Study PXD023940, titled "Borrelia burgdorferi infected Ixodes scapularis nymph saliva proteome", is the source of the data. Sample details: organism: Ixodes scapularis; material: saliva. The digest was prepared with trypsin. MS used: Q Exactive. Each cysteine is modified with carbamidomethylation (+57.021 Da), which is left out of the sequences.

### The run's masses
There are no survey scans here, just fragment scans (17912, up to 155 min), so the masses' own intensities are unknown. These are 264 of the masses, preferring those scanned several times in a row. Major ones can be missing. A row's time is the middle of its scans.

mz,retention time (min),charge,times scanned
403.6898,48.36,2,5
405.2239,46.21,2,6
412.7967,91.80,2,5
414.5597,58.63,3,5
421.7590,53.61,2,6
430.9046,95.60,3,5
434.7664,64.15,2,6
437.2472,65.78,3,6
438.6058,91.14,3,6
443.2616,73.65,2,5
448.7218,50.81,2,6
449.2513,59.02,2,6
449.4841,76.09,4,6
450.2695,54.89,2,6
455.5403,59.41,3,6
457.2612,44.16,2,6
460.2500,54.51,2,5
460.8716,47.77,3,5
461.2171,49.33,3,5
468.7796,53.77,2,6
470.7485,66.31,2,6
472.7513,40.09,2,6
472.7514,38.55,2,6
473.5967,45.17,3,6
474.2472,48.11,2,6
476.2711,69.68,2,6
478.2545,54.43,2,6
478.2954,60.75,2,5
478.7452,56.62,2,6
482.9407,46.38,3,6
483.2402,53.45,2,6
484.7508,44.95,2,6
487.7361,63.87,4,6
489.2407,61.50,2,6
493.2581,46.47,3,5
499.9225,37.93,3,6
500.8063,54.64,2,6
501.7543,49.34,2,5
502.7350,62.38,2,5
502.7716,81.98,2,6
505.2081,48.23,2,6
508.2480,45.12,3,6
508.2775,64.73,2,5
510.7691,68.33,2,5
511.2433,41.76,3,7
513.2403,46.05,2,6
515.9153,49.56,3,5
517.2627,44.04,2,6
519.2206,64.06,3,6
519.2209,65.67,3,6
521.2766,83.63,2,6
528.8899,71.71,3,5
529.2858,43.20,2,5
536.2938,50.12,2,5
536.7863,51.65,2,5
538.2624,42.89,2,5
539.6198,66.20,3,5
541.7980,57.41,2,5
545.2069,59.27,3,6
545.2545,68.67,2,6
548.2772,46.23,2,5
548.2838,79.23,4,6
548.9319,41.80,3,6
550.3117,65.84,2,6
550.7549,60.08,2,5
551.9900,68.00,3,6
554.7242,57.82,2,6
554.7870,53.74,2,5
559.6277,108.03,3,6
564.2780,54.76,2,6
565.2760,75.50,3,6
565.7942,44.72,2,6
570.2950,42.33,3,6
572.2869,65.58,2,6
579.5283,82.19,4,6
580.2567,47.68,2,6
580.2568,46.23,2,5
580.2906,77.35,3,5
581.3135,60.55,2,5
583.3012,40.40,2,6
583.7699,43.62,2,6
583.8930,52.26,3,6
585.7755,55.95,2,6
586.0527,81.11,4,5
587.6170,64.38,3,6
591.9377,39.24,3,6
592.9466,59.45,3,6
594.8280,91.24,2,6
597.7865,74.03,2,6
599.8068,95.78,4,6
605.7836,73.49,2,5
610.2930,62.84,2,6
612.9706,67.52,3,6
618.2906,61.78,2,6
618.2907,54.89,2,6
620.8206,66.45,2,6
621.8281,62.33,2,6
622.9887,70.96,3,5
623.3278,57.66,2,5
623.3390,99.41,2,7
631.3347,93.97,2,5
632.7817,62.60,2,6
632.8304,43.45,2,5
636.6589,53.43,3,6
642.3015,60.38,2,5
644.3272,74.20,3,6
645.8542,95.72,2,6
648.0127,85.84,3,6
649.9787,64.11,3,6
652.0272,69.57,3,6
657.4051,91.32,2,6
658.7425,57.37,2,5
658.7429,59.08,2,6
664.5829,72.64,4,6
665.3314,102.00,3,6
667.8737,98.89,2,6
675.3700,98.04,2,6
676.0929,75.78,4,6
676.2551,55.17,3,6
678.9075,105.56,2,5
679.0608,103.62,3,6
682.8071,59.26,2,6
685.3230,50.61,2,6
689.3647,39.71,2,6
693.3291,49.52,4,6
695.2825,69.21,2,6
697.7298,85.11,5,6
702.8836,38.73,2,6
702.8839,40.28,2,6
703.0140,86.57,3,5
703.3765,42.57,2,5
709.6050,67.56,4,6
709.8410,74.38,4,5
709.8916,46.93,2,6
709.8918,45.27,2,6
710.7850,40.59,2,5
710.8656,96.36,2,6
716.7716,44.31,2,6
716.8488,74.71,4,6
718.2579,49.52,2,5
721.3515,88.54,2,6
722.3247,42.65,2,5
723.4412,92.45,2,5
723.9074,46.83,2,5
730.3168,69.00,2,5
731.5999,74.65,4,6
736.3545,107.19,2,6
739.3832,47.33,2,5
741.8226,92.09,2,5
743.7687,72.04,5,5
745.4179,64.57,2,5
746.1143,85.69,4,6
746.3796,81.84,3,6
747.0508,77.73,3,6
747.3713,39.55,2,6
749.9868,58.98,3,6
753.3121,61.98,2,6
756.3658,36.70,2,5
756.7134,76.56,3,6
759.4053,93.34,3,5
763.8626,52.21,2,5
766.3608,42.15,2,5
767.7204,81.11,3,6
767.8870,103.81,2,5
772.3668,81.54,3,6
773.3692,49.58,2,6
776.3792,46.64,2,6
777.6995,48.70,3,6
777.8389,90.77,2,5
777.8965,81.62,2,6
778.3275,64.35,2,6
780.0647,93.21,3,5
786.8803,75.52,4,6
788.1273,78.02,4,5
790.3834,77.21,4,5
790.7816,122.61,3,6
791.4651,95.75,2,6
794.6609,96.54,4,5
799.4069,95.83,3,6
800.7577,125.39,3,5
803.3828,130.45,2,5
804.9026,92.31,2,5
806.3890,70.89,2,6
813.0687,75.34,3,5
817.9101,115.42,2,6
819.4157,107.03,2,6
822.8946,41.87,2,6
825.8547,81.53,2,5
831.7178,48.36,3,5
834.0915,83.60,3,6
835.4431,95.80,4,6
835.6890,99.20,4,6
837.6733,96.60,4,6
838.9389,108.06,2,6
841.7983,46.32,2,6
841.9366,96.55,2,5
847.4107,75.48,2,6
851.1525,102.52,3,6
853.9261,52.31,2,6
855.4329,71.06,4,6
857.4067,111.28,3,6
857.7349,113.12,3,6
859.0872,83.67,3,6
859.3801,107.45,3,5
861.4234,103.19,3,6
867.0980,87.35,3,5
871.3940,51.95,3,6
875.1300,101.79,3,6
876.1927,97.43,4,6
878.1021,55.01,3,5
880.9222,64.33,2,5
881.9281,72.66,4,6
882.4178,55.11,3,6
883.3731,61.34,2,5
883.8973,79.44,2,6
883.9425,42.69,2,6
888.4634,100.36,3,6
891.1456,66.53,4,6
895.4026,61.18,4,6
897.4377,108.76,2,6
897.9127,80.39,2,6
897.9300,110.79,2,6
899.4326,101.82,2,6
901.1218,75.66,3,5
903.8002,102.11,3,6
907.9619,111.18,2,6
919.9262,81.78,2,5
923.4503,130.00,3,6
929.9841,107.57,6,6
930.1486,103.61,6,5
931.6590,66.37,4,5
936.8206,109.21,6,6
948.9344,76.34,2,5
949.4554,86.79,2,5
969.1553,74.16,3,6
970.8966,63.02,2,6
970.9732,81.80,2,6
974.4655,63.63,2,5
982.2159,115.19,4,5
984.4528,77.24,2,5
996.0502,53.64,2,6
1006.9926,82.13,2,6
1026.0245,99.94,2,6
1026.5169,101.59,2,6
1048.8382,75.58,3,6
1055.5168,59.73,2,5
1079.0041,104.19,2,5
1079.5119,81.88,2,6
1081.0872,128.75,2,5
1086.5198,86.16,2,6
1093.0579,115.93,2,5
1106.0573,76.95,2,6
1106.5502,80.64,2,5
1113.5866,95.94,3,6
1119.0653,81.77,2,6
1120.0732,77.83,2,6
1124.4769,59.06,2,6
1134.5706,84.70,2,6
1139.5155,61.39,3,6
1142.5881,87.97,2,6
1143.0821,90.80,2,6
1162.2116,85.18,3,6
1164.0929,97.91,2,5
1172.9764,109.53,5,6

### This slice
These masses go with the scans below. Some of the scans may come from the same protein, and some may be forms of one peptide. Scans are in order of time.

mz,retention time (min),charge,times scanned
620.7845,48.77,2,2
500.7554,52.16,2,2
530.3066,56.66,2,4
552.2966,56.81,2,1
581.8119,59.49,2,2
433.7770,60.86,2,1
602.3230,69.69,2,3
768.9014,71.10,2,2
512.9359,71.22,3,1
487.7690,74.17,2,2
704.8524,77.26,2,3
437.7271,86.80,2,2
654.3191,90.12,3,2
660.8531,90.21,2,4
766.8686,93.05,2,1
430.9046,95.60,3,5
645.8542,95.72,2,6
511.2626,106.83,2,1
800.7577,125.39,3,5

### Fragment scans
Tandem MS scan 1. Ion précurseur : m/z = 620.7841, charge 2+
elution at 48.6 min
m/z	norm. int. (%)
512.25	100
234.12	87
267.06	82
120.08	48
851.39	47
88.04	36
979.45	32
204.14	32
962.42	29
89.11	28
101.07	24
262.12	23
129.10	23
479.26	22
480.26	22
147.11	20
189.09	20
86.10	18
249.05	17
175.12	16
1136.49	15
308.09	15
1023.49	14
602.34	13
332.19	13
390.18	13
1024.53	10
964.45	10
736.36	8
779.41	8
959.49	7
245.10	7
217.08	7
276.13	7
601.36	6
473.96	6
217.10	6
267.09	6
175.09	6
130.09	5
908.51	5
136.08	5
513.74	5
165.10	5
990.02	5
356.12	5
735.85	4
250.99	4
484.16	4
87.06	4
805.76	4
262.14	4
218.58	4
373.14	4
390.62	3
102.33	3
Peak identities: 87.06: a1, 88.04: imm(D), 101.07: imm(Q), 120.08: imm(F), 129.10: y1-18, 130.09: y1-17, 147.11: y1, 204.14: y2, 234.12: a2, 245.10: b2-17, 262.12: b2, 332.19: y3, 390.18: b3, 479.26: y4, 736.36: y6, 851.39: y7, 962.42: y8-17, 979.45: y8
Possible peptides:
1) NFQDEQFQGK, 99%

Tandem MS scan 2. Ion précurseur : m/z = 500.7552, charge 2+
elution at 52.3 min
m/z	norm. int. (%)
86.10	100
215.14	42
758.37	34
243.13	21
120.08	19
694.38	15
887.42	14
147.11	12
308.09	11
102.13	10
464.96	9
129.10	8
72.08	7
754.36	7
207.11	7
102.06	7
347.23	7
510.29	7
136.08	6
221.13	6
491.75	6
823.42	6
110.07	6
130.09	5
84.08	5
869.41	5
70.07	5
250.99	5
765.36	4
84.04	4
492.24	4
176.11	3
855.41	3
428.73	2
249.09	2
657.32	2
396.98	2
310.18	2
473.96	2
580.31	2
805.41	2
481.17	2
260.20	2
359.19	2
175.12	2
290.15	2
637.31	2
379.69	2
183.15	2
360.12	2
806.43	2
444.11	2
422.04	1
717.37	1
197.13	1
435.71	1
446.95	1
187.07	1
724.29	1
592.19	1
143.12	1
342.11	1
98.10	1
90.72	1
Peak identities: 84.04: imm(E-18), 84.08: imm(K-17), 86.10: imm(L/I), 102.06: imm(E), 129.10: y1-18, 130.09: y1-17, 136.08: imm(Y), 147.11: y1, 215.14: a2, 243.13: b2, 249.09: TM[+15.9949] internal, 260.20: y2, 347.23: y3, 379.69: y6(2+), 491.75: precursor-18(2+), 492.24: precursor-17(2+), 510.29: y4, 657.32: y5, 694.38: y6-64, 758.37: y6, 823.42: y7-64, 869.41: y7-18, 887.42: y7
Possible peptides:
1) LETM[+15.9949]YSLK, 99%

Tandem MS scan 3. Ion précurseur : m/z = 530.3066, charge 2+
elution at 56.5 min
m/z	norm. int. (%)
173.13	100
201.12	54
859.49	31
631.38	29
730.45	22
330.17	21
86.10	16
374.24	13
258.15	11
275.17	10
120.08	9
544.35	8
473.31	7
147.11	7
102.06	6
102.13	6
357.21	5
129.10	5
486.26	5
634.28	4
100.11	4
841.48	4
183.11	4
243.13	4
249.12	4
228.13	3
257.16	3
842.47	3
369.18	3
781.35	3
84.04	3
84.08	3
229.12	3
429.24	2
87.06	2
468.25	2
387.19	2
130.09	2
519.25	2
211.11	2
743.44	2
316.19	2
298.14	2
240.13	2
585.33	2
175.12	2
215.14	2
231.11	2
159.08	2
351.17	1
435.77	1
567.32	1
Peak identities: 84.04: imm(E-18), 84.08: imm(K-17), 86.10: imm(L/I), 102.06: imm(E), 129.10: y1-18, 130.09: y1-17, 147.11: y1, 159.08: SA internal, 173.13: a2, 183.11: b2-18, 201.12: b2, 211.11: EV-18 internal, 215.14: LE-28 internal, 228.13: VQ internal, 229.12: EV internal, 243.13: LE internal, 257.16: y2-18, 258.15: y2-17, 275.17: y2, 316.19: y6(2+), 330.17: b3, 357.21: y3-17, 374.24: y3, 387.19: EVSA internal, 429.24: b4, 473.31: y4, 544.35: y5, 631.38: y6, 730.45: y7, 841.48: y8-18, 859.49: y8
Possible peptides:
1) SLEVSAVVQK, 99%

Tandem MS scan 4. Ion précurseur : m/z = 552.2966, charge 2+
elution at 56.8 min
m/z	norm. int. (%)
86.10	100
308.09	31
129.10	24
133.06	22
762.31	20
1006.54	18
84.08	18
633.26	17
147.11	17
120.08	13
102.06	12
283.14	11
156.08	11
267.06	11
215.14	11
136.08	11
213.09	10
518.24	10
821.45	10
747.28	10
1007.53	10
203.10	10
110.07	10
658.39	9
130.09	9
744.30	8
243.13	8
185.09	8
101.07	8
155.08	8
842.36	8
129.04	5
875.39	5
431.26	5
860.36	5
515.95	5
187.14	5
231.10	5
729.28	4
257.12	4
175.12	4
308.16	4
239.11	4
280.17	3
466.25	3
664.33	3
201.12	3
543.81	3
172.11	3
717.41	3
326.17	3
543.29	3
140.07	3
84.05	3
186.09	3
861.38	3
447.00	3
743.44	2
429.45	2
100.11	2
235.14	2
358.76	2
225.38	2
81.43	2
Peak identities: 84.05: imm(Q-17), 84.08: imm(K-17), 86.10: imm(L/I), 101.07: imm(Q), 129.10: y1-18, 130.09: y1-17, 136.08: imm(Y), 147.11: y1, 155.08: b2, 283.14: b3, 431.26: y4, 543.29: precursor-18(2+), 658.39: y6, 821.45: y7, 1006.54: y9
Possible peptides:
1) PGQYNLGNIK, 99%

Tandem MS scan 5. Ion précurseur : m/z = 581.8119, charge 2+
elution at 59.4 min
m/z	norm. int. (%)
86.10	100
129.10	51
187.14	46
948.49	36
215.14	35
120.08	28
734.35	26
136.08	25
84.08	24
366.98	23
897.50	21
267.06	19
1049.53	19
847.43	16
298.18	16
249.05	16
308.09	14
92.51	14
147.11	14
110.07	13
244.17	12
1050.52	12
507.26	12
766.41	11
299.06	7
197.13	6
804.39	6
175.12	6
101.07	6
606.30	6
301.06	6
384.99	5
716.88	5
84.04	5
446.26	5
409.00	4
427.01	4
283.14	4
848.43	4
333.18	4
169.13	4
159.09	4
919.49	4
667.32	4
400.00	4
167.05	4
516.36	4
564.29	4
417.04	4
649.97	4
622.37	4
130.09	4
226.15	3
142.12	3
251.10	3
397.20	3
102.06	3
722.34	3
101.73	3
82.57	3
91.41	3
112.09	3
Peak identities: 84.04: imm(E-18), 84.08: imm(K-17), 86.10: imm(L/I), 101.07: imm(Q), 102.06: imm(E), 129.10: y1-18, 130.09: y1-17, 147.11: y1, 187.14: a2, 197.13: b2-18, 215.14: b2, 298.18: b3-18, 333.18: y3, 446.26: y4, 606.30: y5, 734.35: y6, 847.43: y7, 948.49: y8, 1049.53: y9
Possible peptides:
1) ITTLQCLGEK, 99%

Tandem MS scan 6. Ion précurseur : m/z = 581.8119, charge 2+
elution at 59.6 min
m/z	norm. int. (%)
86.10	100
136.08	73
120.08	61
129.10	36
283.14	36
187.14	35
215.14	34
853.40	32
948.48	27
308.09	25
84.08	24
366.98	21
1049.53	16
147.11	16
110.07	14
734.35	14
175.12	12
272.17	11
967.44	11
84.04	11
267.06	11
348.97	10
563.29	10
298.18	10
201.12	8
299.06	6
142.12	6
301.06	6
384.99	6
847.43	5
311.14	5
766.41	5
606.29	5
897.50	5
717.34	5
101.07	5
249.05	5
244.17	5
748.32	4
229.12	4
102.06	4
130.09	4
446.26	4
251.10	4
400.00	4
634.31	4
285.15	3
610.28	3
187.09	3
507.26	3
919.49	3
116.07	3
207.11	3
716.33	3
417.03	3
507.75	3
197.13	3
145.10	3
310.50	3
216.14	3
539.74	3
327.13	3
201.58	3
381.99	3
Same precursor as scan 5 and at about the same time. Recurring here: that scan's b2, y1, y4, y5, y6, y7, y8 and y9.
Peak identities: 84.04: imm(E-18), 84.08: imm(K-17), 86.10: imm(L/I), 101.07: imm(Q), 102.06: imm(E), 129.10: y1-18, 130.09: y1-17, 147.11: y1, 187.14: a2, 197.13: b2-18, 215.14: b2, 298.18: b3-18, 446.26: y4, 606.29: y5, 716.33: y6-18, 734.35: y6, 847.43: y7, 948.48: y8, 1049.53: y9
Possible peptides:
1) ITTLQCLGEK, 99%

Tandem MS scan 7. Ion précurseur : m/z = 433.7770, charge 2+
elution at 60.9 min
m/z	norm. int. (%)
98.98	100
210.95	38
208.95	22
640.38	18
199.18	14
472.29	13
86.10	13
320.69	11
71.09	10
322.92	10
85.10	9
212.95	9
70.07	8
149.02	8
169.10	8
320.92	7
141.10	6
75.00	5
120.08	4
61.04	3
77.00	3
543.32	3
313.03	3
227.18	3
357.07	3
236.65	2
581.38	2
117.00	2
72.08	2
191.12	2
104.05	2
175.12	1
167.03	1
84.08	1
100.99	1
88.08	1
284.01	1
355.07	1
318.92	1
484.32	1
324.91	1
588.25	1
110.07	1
Peak identities: 70.07: imm(P), 86.10: imm(L/I), 175.12: y1, 199.18: a2, 227.18: b2, 236.65: y4(2+), 320.69: y6(2+), 472.29: y4, 543.32: y5, 640.38: y6
Possible peptides:
1) LIPAPSLR, 95%

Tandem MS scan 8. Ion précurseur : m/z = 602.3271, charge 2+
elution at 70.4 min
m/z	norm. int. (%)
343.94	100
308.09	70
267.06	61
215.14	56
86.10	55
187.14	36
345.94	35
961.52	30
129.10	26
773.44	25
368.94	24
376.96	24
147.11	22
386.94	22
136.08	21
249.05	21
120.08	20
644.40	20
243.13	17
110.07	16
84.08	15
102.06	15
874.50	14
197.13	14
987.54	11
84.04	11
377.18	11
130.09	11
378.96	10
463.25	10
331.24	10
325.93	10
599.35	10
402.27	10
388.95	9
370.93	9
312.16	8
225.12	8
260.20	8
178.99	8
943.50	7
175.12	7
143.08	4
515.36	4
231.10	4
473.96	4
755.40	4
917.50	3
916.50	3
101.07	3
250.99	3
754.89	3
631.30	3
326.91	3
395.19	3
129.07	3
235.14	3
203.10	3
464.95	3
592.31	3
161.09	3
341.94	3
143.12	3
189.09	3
Peak identities: 84.04: imm(E-18), 84.08: imm(K-17), 86.10: imm(L/I), 102.06: a1, 129.10: y1-18, 130.09: y1-17, 147.11: y1, 215.14: a2, 225.12: b2-18, 243.13: b2, 260.20: y2, 312.16: b3-18, 331.24: y3, 402.27: y4, 515.36: y5, 644.40: y6, 773.44: y7, 874.50: y8, 943.50: y9-18, 961.52: y9
Possible peptides:
1) ELSTEELAALK, 99%

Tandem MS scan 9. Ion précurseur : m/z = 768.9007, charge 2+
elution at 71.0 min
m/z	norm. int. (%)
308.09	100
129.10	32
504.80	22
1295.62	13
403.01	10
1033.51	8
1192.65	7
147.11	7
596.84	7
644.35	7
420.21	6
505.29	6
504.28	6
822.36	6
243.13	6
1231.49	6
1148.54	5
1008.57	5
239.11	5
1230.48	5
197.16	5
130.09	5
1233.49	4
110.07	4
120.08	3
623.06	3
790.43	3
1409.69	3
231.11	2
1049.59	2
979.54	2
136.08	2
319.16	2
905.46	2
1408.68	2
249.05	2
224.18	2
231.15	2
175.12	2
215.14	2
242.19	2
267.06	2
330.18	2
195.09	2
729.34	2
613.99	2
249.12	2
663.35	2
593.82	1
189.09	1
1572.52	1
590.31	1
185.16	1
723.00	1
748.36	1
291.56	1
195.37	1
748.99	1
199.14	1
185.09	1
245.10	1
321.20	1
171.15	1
Peak identities: 120.08: imm(F), 129.10: y1-18, 130.09: y1-17, 147.11: y1, 224.18: b2-18, 242.19: b2, 319.16: y3, 420.21: y4, 504.28: b4, 590.31: y6, 790.43: y8, 905.46: y9, 1033.51: y11, 1148.54: y12, 1295.62: y13, 1408.68: y14, 1409.69: y14 iso1
Possible peptides:
1) KIFDGADLSGITGDK, 99%

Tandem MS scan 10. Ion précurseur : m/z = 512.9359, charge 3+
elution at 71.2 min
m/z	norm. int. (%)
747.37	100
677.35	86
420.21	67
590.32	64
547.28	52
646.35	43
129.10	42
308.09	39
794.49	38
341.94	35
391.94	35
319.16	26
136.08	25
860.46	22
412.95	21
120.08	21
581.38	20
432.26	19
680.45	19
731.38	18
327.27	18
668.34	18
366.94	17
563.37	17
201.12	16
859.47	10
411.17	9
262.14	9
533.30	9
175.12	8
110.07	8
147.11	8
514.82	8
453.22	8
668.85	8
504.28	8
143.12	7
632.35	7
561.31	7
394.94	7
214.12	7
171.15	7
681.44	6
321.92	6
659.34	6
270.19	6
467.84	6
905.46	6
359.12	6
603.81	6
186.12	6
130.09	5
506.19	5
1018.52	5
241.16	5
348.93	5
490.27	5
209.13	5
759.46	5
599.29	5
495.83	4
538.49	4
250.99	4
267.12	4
Same neutral mass as scan 9, at another charge and at about the same time. Shared peaks include scan 9's b4, y1, y3, y4, y6 and y9.
Peak identities: 120.08: imm(F), 129.10: y1-18, 130.09: y1-17, 147.11: y1, 186.12: b3-18(2+), 201.12: LS internal, 262.14: y2, 319.16: y3, 359.12: DGAD internal, 420.21: y4, 504.28: b4, 533.30: y5, 561.31: b5, 590.32: y6, 632.35: b6, 659.34: y7-18, 677.35: y7, 747.37: b7, 860.46: b8, 905.46: y9
Possible peptides:
1) KIFDGADLSGITGDK, 99%

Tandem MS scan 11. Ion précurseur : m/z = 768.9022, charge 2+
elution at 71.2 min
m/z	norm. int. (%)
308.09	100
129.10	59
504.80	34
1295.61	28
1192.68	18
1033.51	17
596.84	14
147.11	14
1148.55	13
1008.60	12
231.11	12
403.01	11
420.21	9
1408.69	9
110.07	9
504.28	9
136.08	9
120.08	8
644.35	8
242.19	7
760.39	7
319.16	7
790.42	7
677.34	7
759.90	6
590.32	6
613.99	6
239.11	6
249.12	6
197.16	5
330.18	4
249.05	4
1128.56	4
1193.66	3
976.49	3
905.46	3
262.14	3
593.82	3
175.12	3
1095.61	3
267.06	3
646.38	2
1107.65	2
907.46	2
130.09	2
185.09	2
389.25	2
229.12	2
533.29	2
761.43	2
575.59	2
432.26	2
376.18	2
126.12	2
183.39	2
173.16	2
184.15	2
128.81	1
Same precursor as scan 9 and at about the same time. Recurring here: that scan's y4, y6, y8, y9, y11, y12, y13 and y14.
Peak identities: 120.08: imm(F), 129.10: y1-18, 130.09: y1-17, 147.11: y1, 242.19: b2, 262.14: y2, 319.16: y3, 376.18: IFD internal, 389.25: b3, 420.21: y4, 504.28: b4, 533.29: y5, 590.32: y6, 677.34: y7, 759.90: precursor-18(2+), 760.39: precursor-17(2+), 790.42: y8, 905.46: y9, 976.49: y10, 1033.51: y11, 1148.55: y12, 1295.61: y13, 1408.69: y14
Possible peptides:
1) KIFDGADLSGITGDK, 99%

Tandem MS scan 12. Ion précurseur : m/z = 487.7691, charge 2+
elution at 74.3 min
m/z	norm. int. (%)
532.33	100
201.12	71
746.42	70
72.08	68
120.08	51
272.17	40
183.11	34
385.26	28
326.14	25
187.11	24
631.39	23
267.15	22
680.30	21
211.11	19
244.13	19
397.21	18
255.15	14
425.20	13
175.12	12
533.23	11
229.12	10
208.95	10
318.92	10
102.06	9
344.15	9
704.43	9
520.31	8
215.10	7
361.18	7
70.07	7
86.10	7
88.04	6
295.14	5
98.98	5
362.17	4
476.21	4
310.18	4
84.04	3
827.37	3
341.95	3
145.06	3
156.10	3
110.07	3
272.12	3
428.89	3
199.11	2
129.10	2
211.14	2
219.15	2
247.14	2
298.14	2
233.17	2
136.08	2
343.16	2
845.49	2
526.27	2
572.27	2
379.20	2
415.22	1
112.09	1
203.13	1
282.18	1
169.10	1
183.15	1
Peak identities: 70.07: imm(P), 72.08: imm(V), 84.04: imm(E-18), 86.10: imm(L/I), 88.04: imm(D), 102.06: a1, 112.09: imm(R-17), 120.08: imm(F), 175.12: y1, 183.15: LP-28 internal, 187.11: VD-28 internal, 201.12: a2, 211.11: b2-18, 211.14: LP internal, 215.10: VD internal, 219.15: VF-28 internal, 229.12: b2, 247.14: VF internal, 255.15: y2-17, 272.17: y2, 326.14: b3-18, 344.15: b3, 362.17: DVF internal, 385.26: y3, 425.20: b4-18, 532.33: y4, 572.27: b5-18, 631.39: y5, 746.42: y6, 845.49: y7
Possible peptides:
1) EVDVFLPR, 99%

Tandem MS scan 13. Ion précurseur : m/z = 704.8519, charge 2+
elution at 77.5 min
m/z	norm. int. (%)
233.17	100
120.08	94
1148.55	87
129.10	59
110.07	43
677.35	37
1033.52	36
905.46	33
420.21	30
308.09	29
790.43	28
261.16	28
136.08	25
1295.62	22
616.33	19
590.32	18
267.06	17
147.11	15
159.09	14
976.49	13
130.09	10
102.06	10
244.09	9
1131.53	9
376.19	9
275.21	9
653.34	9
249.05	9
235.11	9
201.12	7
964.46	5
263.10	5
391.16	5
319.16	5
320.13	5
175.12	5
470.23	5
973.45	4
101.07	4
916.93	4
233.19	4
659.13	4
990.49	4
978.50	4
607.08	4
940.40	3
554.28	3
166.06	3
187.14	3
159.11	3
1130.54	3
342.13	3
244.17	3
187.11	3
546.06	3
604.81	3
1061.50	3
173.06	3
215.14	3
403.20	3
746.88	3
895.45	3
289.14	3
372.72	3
Relative to scan 10, the neutral mass is about 128.10 Da lighter. The peaks in common include scan 10's y1, y3, y4, y6, y7 and y9. Moved by the same mass: that scan's b4 to 376.19 (b3 here).
Peak identities: 120.08: imm(F), 129.10: y1-18, 130.09: y1-17, 147.11: y1, 173.06: DG internal, 187.14: IT-28 internal, 201.12: LS internal, 215.14: IT internal, 233.17: a2, 235.11: FD-28 internal, 244.09: DGA internal, 261.16: b2, 263.10: FD internal, 319.16: y3, 320.13: FDG internal, 376.19: b3, 391.16: FDGA internal, 420.21: y4, 590.32: y6, 677.35: y7, 790.43: y8, 905.46: y9, 976.49: y10, 1033.52: y11, 1130.54: y12-18, 1148.55: y12, 1295.62: y13
Possible peptides:
1) IFDGADLSGITGDK, 99%

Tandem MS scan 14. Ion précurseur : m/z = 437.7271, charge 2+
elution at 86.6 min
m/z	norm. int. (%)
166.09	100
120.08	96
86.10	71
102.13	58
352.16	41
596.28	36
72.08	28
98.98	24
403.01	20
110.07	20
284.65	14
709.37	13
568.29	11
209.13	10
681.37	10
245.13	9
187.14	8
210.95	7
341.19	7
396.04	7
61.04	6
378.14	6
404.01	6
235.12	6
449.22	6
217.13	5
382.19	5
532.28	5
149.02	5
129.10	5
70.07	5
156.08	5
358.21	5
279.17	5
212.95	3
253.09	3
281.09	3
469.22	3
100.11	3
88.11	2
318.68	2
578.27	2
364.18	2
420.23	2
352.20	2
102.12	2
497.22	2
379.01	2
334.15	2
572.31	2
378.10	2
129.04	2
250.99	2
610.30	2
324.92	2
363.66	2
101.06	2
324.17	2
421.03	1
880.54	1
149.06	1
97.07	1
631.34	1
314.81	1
Peak identities: 70.07: imm(P), 72.08: imm(V), 86.10: imm(L/I), 110.07: imm(H), 120.08: imm(F), 166.09: y1, 217.13: PF-28 internal, 235.12: HP internal, 245.13: PF internal, 253.09: DH internal, 279.17: y2, 324.17: a3, 334.15: b3-18, 352.16: b3, 358.21: PFL internal, 382.19: HPF internal, 449.22: b4, 497.22: DHPF internal, 568.29: a5, 578.27: b5-18, 596.28: b5, 681.37: a6, 709.37: b6
Possible peptides:
1) VDHPFLF, 75%
2) VDHPFIF, 5%
3) other, 20%

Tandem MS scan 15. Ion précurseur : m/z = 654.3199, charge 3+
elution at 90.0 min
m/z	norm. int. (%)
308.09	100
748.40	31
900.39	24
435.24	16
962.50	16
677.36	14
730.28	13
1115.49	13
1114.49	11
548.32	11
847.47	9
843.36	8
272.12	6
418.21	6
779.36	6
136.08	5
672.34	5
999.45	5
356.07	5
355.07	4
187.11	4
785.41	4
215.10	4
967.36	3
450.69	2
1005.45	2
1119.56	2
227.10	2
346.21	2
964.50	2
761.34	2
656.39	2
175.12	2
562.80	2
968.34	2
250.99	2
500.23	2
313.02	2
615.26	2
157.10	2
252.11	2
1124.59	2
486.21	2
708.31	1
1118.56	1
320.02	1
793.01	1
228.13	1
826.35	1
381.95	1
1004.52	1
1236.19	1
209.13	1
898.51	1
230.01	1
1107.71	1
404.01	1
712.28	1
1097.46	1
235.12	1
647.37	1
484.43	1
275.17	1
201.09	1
Peak identities: 136.08: imm(Y), 157.10: GV internal, 175.12: y1, 187.11: VD-28 internal, 201.09: AE internal, 215.10: VD internal, 252.11: b2, 272.12: GVD internal, 418.21: y3-17, 435.24: y3, 450.69: b8(2+), 486.21: b4, 500.23: b9(2+), 548.32: y4, 615.26: b5, 677.36: y5, 712.28: b6-18, 730.28: b6, 748.40: y6, 843.36: b7, 847.47: y7, 900.39: b8, 962.50: y8, 999.45: b9, 1097.46: b10-17, 1114.49: b10, 1115.49: b10 iso1
Possible peptides:
1) HNSFEDLGVDVAELPYR, 99%

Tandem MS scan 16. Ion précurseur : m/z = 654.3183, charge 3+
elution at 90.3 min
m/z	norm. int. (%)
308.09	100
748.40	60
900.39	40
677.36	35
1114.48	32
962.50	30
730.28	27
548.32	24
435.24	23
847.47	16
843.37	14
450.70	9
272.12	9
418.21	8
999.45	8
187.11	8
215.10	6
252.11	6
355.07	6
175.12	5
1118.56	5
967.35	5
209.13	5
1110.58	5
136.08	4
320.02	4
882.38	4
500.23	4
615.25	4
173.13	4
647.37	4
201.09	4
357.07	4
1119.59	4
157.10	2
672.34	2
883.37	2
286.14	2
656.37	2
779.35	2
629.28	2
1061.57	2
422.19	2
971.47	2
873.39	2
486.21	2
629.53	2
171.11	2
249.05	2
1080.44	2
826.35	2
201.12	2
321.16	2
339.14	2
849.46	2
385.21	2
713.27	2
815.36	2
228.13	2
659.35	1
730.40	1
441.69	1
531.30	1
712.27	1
Same precursor as scan 15 and at about the same time. Shared peaks include that scan's b10, y1, y3, y4, y5, y6, y7 and y8.
Peak identities: 136.08: imm(Y), 157.10: GV internal, 171.11: LG internal, 175.12: y1, 187.11: VD-28 internal, 201.09: AE internal, 215.10: VD internal, 252.11: b2, 272.12: GVD internal, 286.14: DLG internal, 321.16: y2-17, 339.14: b3, 385.21: DLGV internal, 418.21: y3-17, 422.19: b7(2+), 435.24: y3, 441.69: b8-18(2+), 450.70: b8(2+), 486.21: b4, 500.23: b9(2+), 531.30: y4-17, 548.32: y4, 615.25: b5, 659.35: y5-18, 677.36: y5, 712.27: b6-18, 730.28: b6, 748.40: y6, 815.36: a7, 843.37: b7, 847.47: y7, 882.38: b8-18, 883.37: b8-17, 900.39: b8, 962.50: y8, 999.45: b9, 1061.57: y9, 1114.48: b10
Possible peptides:
1) HNSFEDLGVDVAELPYR, 99%

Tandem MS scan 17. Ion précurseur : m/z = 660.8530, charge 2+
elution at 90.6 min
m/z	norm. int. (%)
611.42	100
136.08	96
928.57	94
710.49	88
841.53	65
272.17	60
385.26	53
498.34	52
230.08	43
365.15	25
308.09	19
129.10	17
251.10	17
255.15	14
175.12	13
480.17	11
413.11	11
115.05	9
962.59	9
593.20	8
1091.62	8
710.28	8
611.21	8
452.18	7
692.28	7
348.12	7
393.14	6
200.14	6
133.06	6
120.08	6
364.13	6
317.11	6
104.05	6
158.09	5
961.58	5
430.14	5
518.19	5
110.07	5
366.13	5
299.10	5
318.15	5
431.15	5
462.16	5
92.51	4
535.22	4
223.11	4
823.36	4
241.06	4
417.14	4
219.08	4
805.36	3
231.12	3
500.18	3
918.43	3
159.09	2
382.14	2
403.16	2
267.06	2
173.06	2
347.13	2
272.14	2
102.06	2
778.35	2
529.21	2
Peak identities: 104.05: imm(M), 115.05: b2, 136.08: imm(Y), 158.09: y1-17, 173.06: GD internal, 175.12: y1, 219.08: SM internal, 223.11: YS-28 internal, 230.08: b3, 231.12: MV internal, 251.10: YS internal, 255.15: y2-17, 272.17: y2, 318.15: SMV internal, 348.12: DYS-18 internal, 364.13: YSM-18 internal, 365.15: a4, 366.13: DYS internal, 382.14: YSM internal, 385.26: y3, 393.14: b4, 452.18: a5, 462.16: b5-18, 480.17: b5, 498.34: y4, 593.20: b6-18, 611.21: b6, 611.42: y5, 692.28: b7-18, 710.28: b7, 710.49: y6, 805.36: b8-18, 823.36: b8, 841.53: y7, 928.57: y8
Possible peptides:
1) GGDYSMVILLPR, 99%

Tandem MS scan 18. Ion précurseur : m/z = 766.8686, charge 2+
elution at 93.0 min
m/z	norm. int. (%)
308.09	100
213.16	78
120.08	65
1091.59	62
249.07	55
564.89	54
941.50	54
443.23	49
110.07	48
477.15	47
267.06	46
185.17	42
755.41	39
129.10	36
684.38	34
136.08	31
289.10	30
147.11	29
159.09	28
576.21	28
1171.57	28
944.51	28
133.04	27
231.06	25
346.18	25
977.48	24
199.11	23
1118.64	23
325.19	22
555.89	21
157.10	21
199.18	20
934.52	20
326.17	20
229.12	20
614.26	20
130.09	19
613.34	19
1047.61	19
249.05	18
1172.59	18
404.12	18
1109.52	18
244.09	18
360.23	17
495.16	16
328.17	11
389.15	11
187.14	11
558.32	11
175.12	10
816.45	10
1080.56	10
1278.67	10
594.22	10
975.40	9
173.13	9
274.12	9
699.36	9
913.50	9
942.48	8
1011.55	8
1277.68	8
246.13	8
Peak identities: 120.08: imm(F), 133.04: imm(C(cam)), 185.17: a2, 213.16: b2, 231.06: y2-18, 249.07: y2, 326.17: PID internal, 328.17: FPT-18 internal, 346.18: FPT internal, 360.23: b3, 389.15: CID internal, 404.12: DQC internal, 558.32: b5, 614.26: PIDQC internal, 975.40: y8, 1011.55: b9, 1171.57: b10
Possible peptides:
1) IVFPTPIDQCIDD, 99%

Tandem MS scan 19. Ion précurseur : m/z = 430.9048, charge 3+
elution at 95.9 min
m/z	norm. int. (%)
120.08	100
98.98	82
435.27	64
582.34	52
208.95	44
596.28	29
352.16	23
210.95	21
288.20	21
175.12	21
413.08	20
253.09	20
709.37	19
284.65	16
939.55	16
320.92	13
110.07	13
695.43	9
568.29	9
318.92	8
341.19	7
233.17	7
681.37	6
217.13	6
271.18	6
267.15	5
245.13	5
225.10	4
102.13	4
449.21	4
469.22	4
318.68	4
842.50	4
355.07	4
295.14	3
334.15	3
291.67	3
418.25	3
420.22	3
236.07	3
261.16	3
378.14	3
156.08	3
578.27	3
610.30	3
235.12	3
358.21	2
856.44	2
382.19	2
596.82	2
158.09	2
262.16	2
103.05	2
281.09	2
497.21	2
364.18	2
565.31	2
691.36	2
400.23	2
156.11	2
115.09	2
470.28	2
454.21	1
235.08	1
Peak identities: 110.07: imm(H), 120.08: imm(F), 158.09: y1-17, 175.12: y1, 217.13: PF-28 internal, 225.10: DH-28 internal, 233.17: FL-28 internal, 235.12: HP internal, 245.13: PF internal, 253.09: DH internal, 261.16: FL internal, 267.15: FF-28 internal, 271.18: y2-17, 288.20: y2, 291.67: y4(2+), 295.14: FF internal, 334.15: b3-18, 352.16: b3, 358.21: PFL internal, 382.19: HPF internal, 418.25: y3-17, 435.27: y3, 449.21: b4, 470.28: y7(2+), 497.21: DHPF internal, 565.31: y4-17, 568.29: a5, 578.27: b5-18, 582.34: y4, 596.28: b5, 681.37: a6, 691.36: b6-18, 695.43: y5, 709.37: b6, 842.50: y6, 856.44: b7, 939.55: y7
Possible peptides:
1) VDHPFLFFIR, 95%
2) VDHPFIFFIR, 5%

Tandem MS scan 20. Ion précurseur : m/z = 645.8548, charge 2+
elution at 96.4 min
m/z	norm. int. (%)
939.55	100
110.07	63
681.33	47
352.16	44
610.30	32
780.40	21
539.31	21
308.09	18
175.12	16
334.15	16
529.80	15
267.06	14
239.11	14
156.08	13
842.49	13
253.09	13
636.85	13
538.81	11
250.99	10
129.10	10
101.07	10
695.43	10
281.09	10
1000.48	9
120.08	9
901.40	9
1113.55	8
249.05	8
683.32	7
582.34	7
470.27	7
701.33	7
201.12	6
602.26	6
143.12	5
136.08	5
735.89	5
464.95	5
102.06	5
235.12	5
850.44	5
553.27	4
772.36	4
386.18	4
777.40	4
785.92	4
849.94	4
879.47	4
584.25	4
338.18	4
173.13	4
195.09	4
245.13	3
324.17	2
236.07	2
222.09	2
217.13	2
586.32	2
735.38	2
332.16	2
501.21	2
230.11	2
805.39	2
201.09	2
The same neutral mass as scan 19, at another charge. Recurring here: scan 19's b3, y1, y4, y5, y6, y7 and y7(2+).
Peak identities: 110.07: imm(H), 120.08: imm(F), 175.12: y1, 217.13: PF-28 internal, 235.12: HP internal, 245.13: PF internal, 253.09: DH internal, 324.17: a3, 334.15: b3-18, 352.16: b3, 470.27: y7(2+), 538.81: y8(2+), 582.34: y4, 636.85: precursor-18(2+), 695.43: y5, 842.49: y6, 939.55: y7
Possible peptides:
1) VDHPFLFFIR, 95%
2) VDHPFIFFIR, 5%
Another precursor seems to contribute: THFDTVAEVLKVETQVVAGTNYR (4+), giving 239.11: b2, 338.18: y2, 386.18: b3, 501.21: b4, 553.27: y4, 602.26: b5, 610.30: y5, 681.33: y6, 701.33: b6, 772.36: b7, 780.40: y7, 879.47: y8, 901.40: b8, 1000.48: b9, 1113.55: b10

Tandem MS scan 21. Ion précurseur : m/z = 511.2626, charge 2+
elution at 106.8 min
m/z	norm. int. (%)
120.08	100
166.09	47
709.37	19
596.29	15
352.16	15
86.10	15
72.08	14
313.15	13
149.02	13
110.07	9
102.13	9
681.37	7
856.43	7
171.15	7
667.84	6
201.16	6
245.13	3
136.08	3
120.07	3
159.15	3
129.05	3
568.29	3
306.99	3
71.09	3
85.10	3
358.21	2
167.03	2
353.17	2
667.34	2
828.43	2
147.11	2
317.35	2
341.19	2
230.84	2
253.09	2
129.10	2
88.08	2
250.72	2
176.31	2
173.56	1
Relative to scan 19, the neutral mass is about 269.18 Da lighter. Recurring here: that scan's b3, b5, b6 and b7. Shifted by that mass: that scan's y3 to 166.09 (y1 here), y4 to 313.15 (y2 here).
Peak identities: 72.08: imm(V), 86.10: imm(L/I), 110.07: imm(H), 120.08: imm(F), 166.09: y1, 245.13: PF internal, 253.09: DH internal, 313.15: y2, 352.16: b3, 358.21: PFL internal, 568.29: a5, 596.29: b5, 681.37: a6, 709.37: b6, 856.43: b7
Possible peptides:
1) VDHPFLFF, 85%
2) VDHPFIFF, 5%

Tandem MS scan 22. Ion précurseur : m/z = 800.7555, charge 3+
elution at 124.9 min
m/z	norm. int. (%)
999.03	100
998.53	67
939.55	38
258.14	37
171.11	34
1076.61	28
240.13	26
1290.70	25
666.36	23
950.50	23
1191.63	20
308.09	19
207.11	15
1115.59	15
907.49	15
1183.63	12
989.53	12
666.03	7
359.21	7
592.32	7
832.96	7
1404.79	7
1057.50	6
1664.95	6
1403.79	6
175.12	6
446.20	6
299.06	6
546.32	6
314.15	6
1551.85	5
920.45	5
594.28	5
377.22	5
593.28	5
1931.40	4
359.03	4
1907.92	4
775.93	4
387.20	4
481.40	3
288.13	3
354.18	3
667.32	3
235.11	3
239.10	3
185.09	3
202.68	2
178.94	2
Peak identities: 171.11: b2, 175.12: y1, 185.09: PS internal, 207.11: SF-28 internal, 235.11: SF internal, 240.13: b3-18, 258.14: b3, 387.20: b4-18, 446.20: PSFN internal, 593.28: PSFNF internal, 775.93: y12(2+), 832.96: y13(2+), 939.55: y7, 989.53: y16-18(2+), 998.53: y16(2+), 999.03: y16(2+) iso1, 1076.61: y8, 1115.59: y18(2+), 1191.63: y9, 1290.70: y10, 1403.79: y11, 1404.79: y11 iso1
Possible peptides:
1) VASFPSFNFIVDHPFLFFIR, 99%

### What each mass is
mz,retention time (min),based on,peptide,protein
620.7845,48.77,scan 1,NFQDEQFQGK,LCN2
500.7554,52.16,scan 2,LETM[+15.9949]YSLK,Blood meal-induced serine protease inhibitor (A0A068EU07)
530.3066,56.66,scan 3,SLEVSAVVQK,Blood meal-induced serine protease inhibitor (A0A068EU07)
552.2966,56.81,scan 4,PGQYNLGNIK,LCN2
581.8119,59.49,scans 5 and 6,ITTLQCLGEK,Secreted protein (B7QMQ9)
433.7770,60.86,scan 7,LIPAPSLR,LCN2
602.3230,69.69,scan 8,ELSTEELAALK,Secreted protein (B7QMQ9)
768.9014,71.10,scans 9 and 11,KIFDGADLSGITGDK,Blood meal-induced serine protease inhibitor (A0A068EU07)
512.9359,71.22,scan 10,KIFDGADLSGITGDK,Blood meal-induced serine protease inhibitor (A0A068EU07)
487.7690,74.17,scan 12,EVDVFLPR,Blood meal-induced serine protease inhibitor (A0A068EU07)
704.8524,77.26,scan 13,IFDGADLSGITGDK,Blood meal-induced serine protease inhibitor (A0A068EU07)
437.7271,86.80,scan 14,VDHPFLF (uncertain),"Blood meal-induced serine protease inhibitor (A0A068EU07), if the peptide is right"
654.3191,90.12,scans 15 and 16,HNSFEDLGVDVAELPYR,Blood meal-induced serine protease inhibitor (A0A068EU07)
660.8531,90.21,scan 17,GGDYSMVILLPR,Blood meal-induced serine protease inhibitor (A0A068EU07)
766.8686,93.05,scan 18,IVFPTPIDQCIDD,LCN2
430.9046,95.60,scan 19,VDHPFLFFIR,Blood meal-induced serine protease inhibitor (A0A068EU07)
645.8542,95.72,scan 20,VDHPFLFFIR,Blood meal-induced serine protease inhibitor (A0A068EU07)
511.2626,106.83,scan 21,VDHPFLFF,Blood meal-induced serine protease inhibitor (A0A068EU07)
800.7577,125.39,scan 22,VASFPSFNFIVDHPFLFFIR,Blood meal-induced serine protease inhibitor (A0A068EU07)

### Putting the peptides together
- Scans 1, 4, 7 and 18: 4 peptides of Lipocalin 2 (LCN2, G1TRW8, Oryctolagus cuniculus). These scans cover residues 27-34, 41-50, 109-118 and 186-198 of its 198 residues.
- Scans 2, 3, 9, 10, 11, 12, 13, 15, 16, 17, 19, 20, 21 and 22: 10 peptides of Blood meal-induced serine protease inhibitor (A0A068EU07). These scans cover residues 226-254, 282-289, 292-299, 309-333 and 357-376 of its 392 residues. Scan 14 may belong here too.
- Scans 5, 6 and 8: 2 peptides of Secreted protein (8043579, B7QMQ9). These scans cover residues 31-40 and 80-90 of its 99 residues.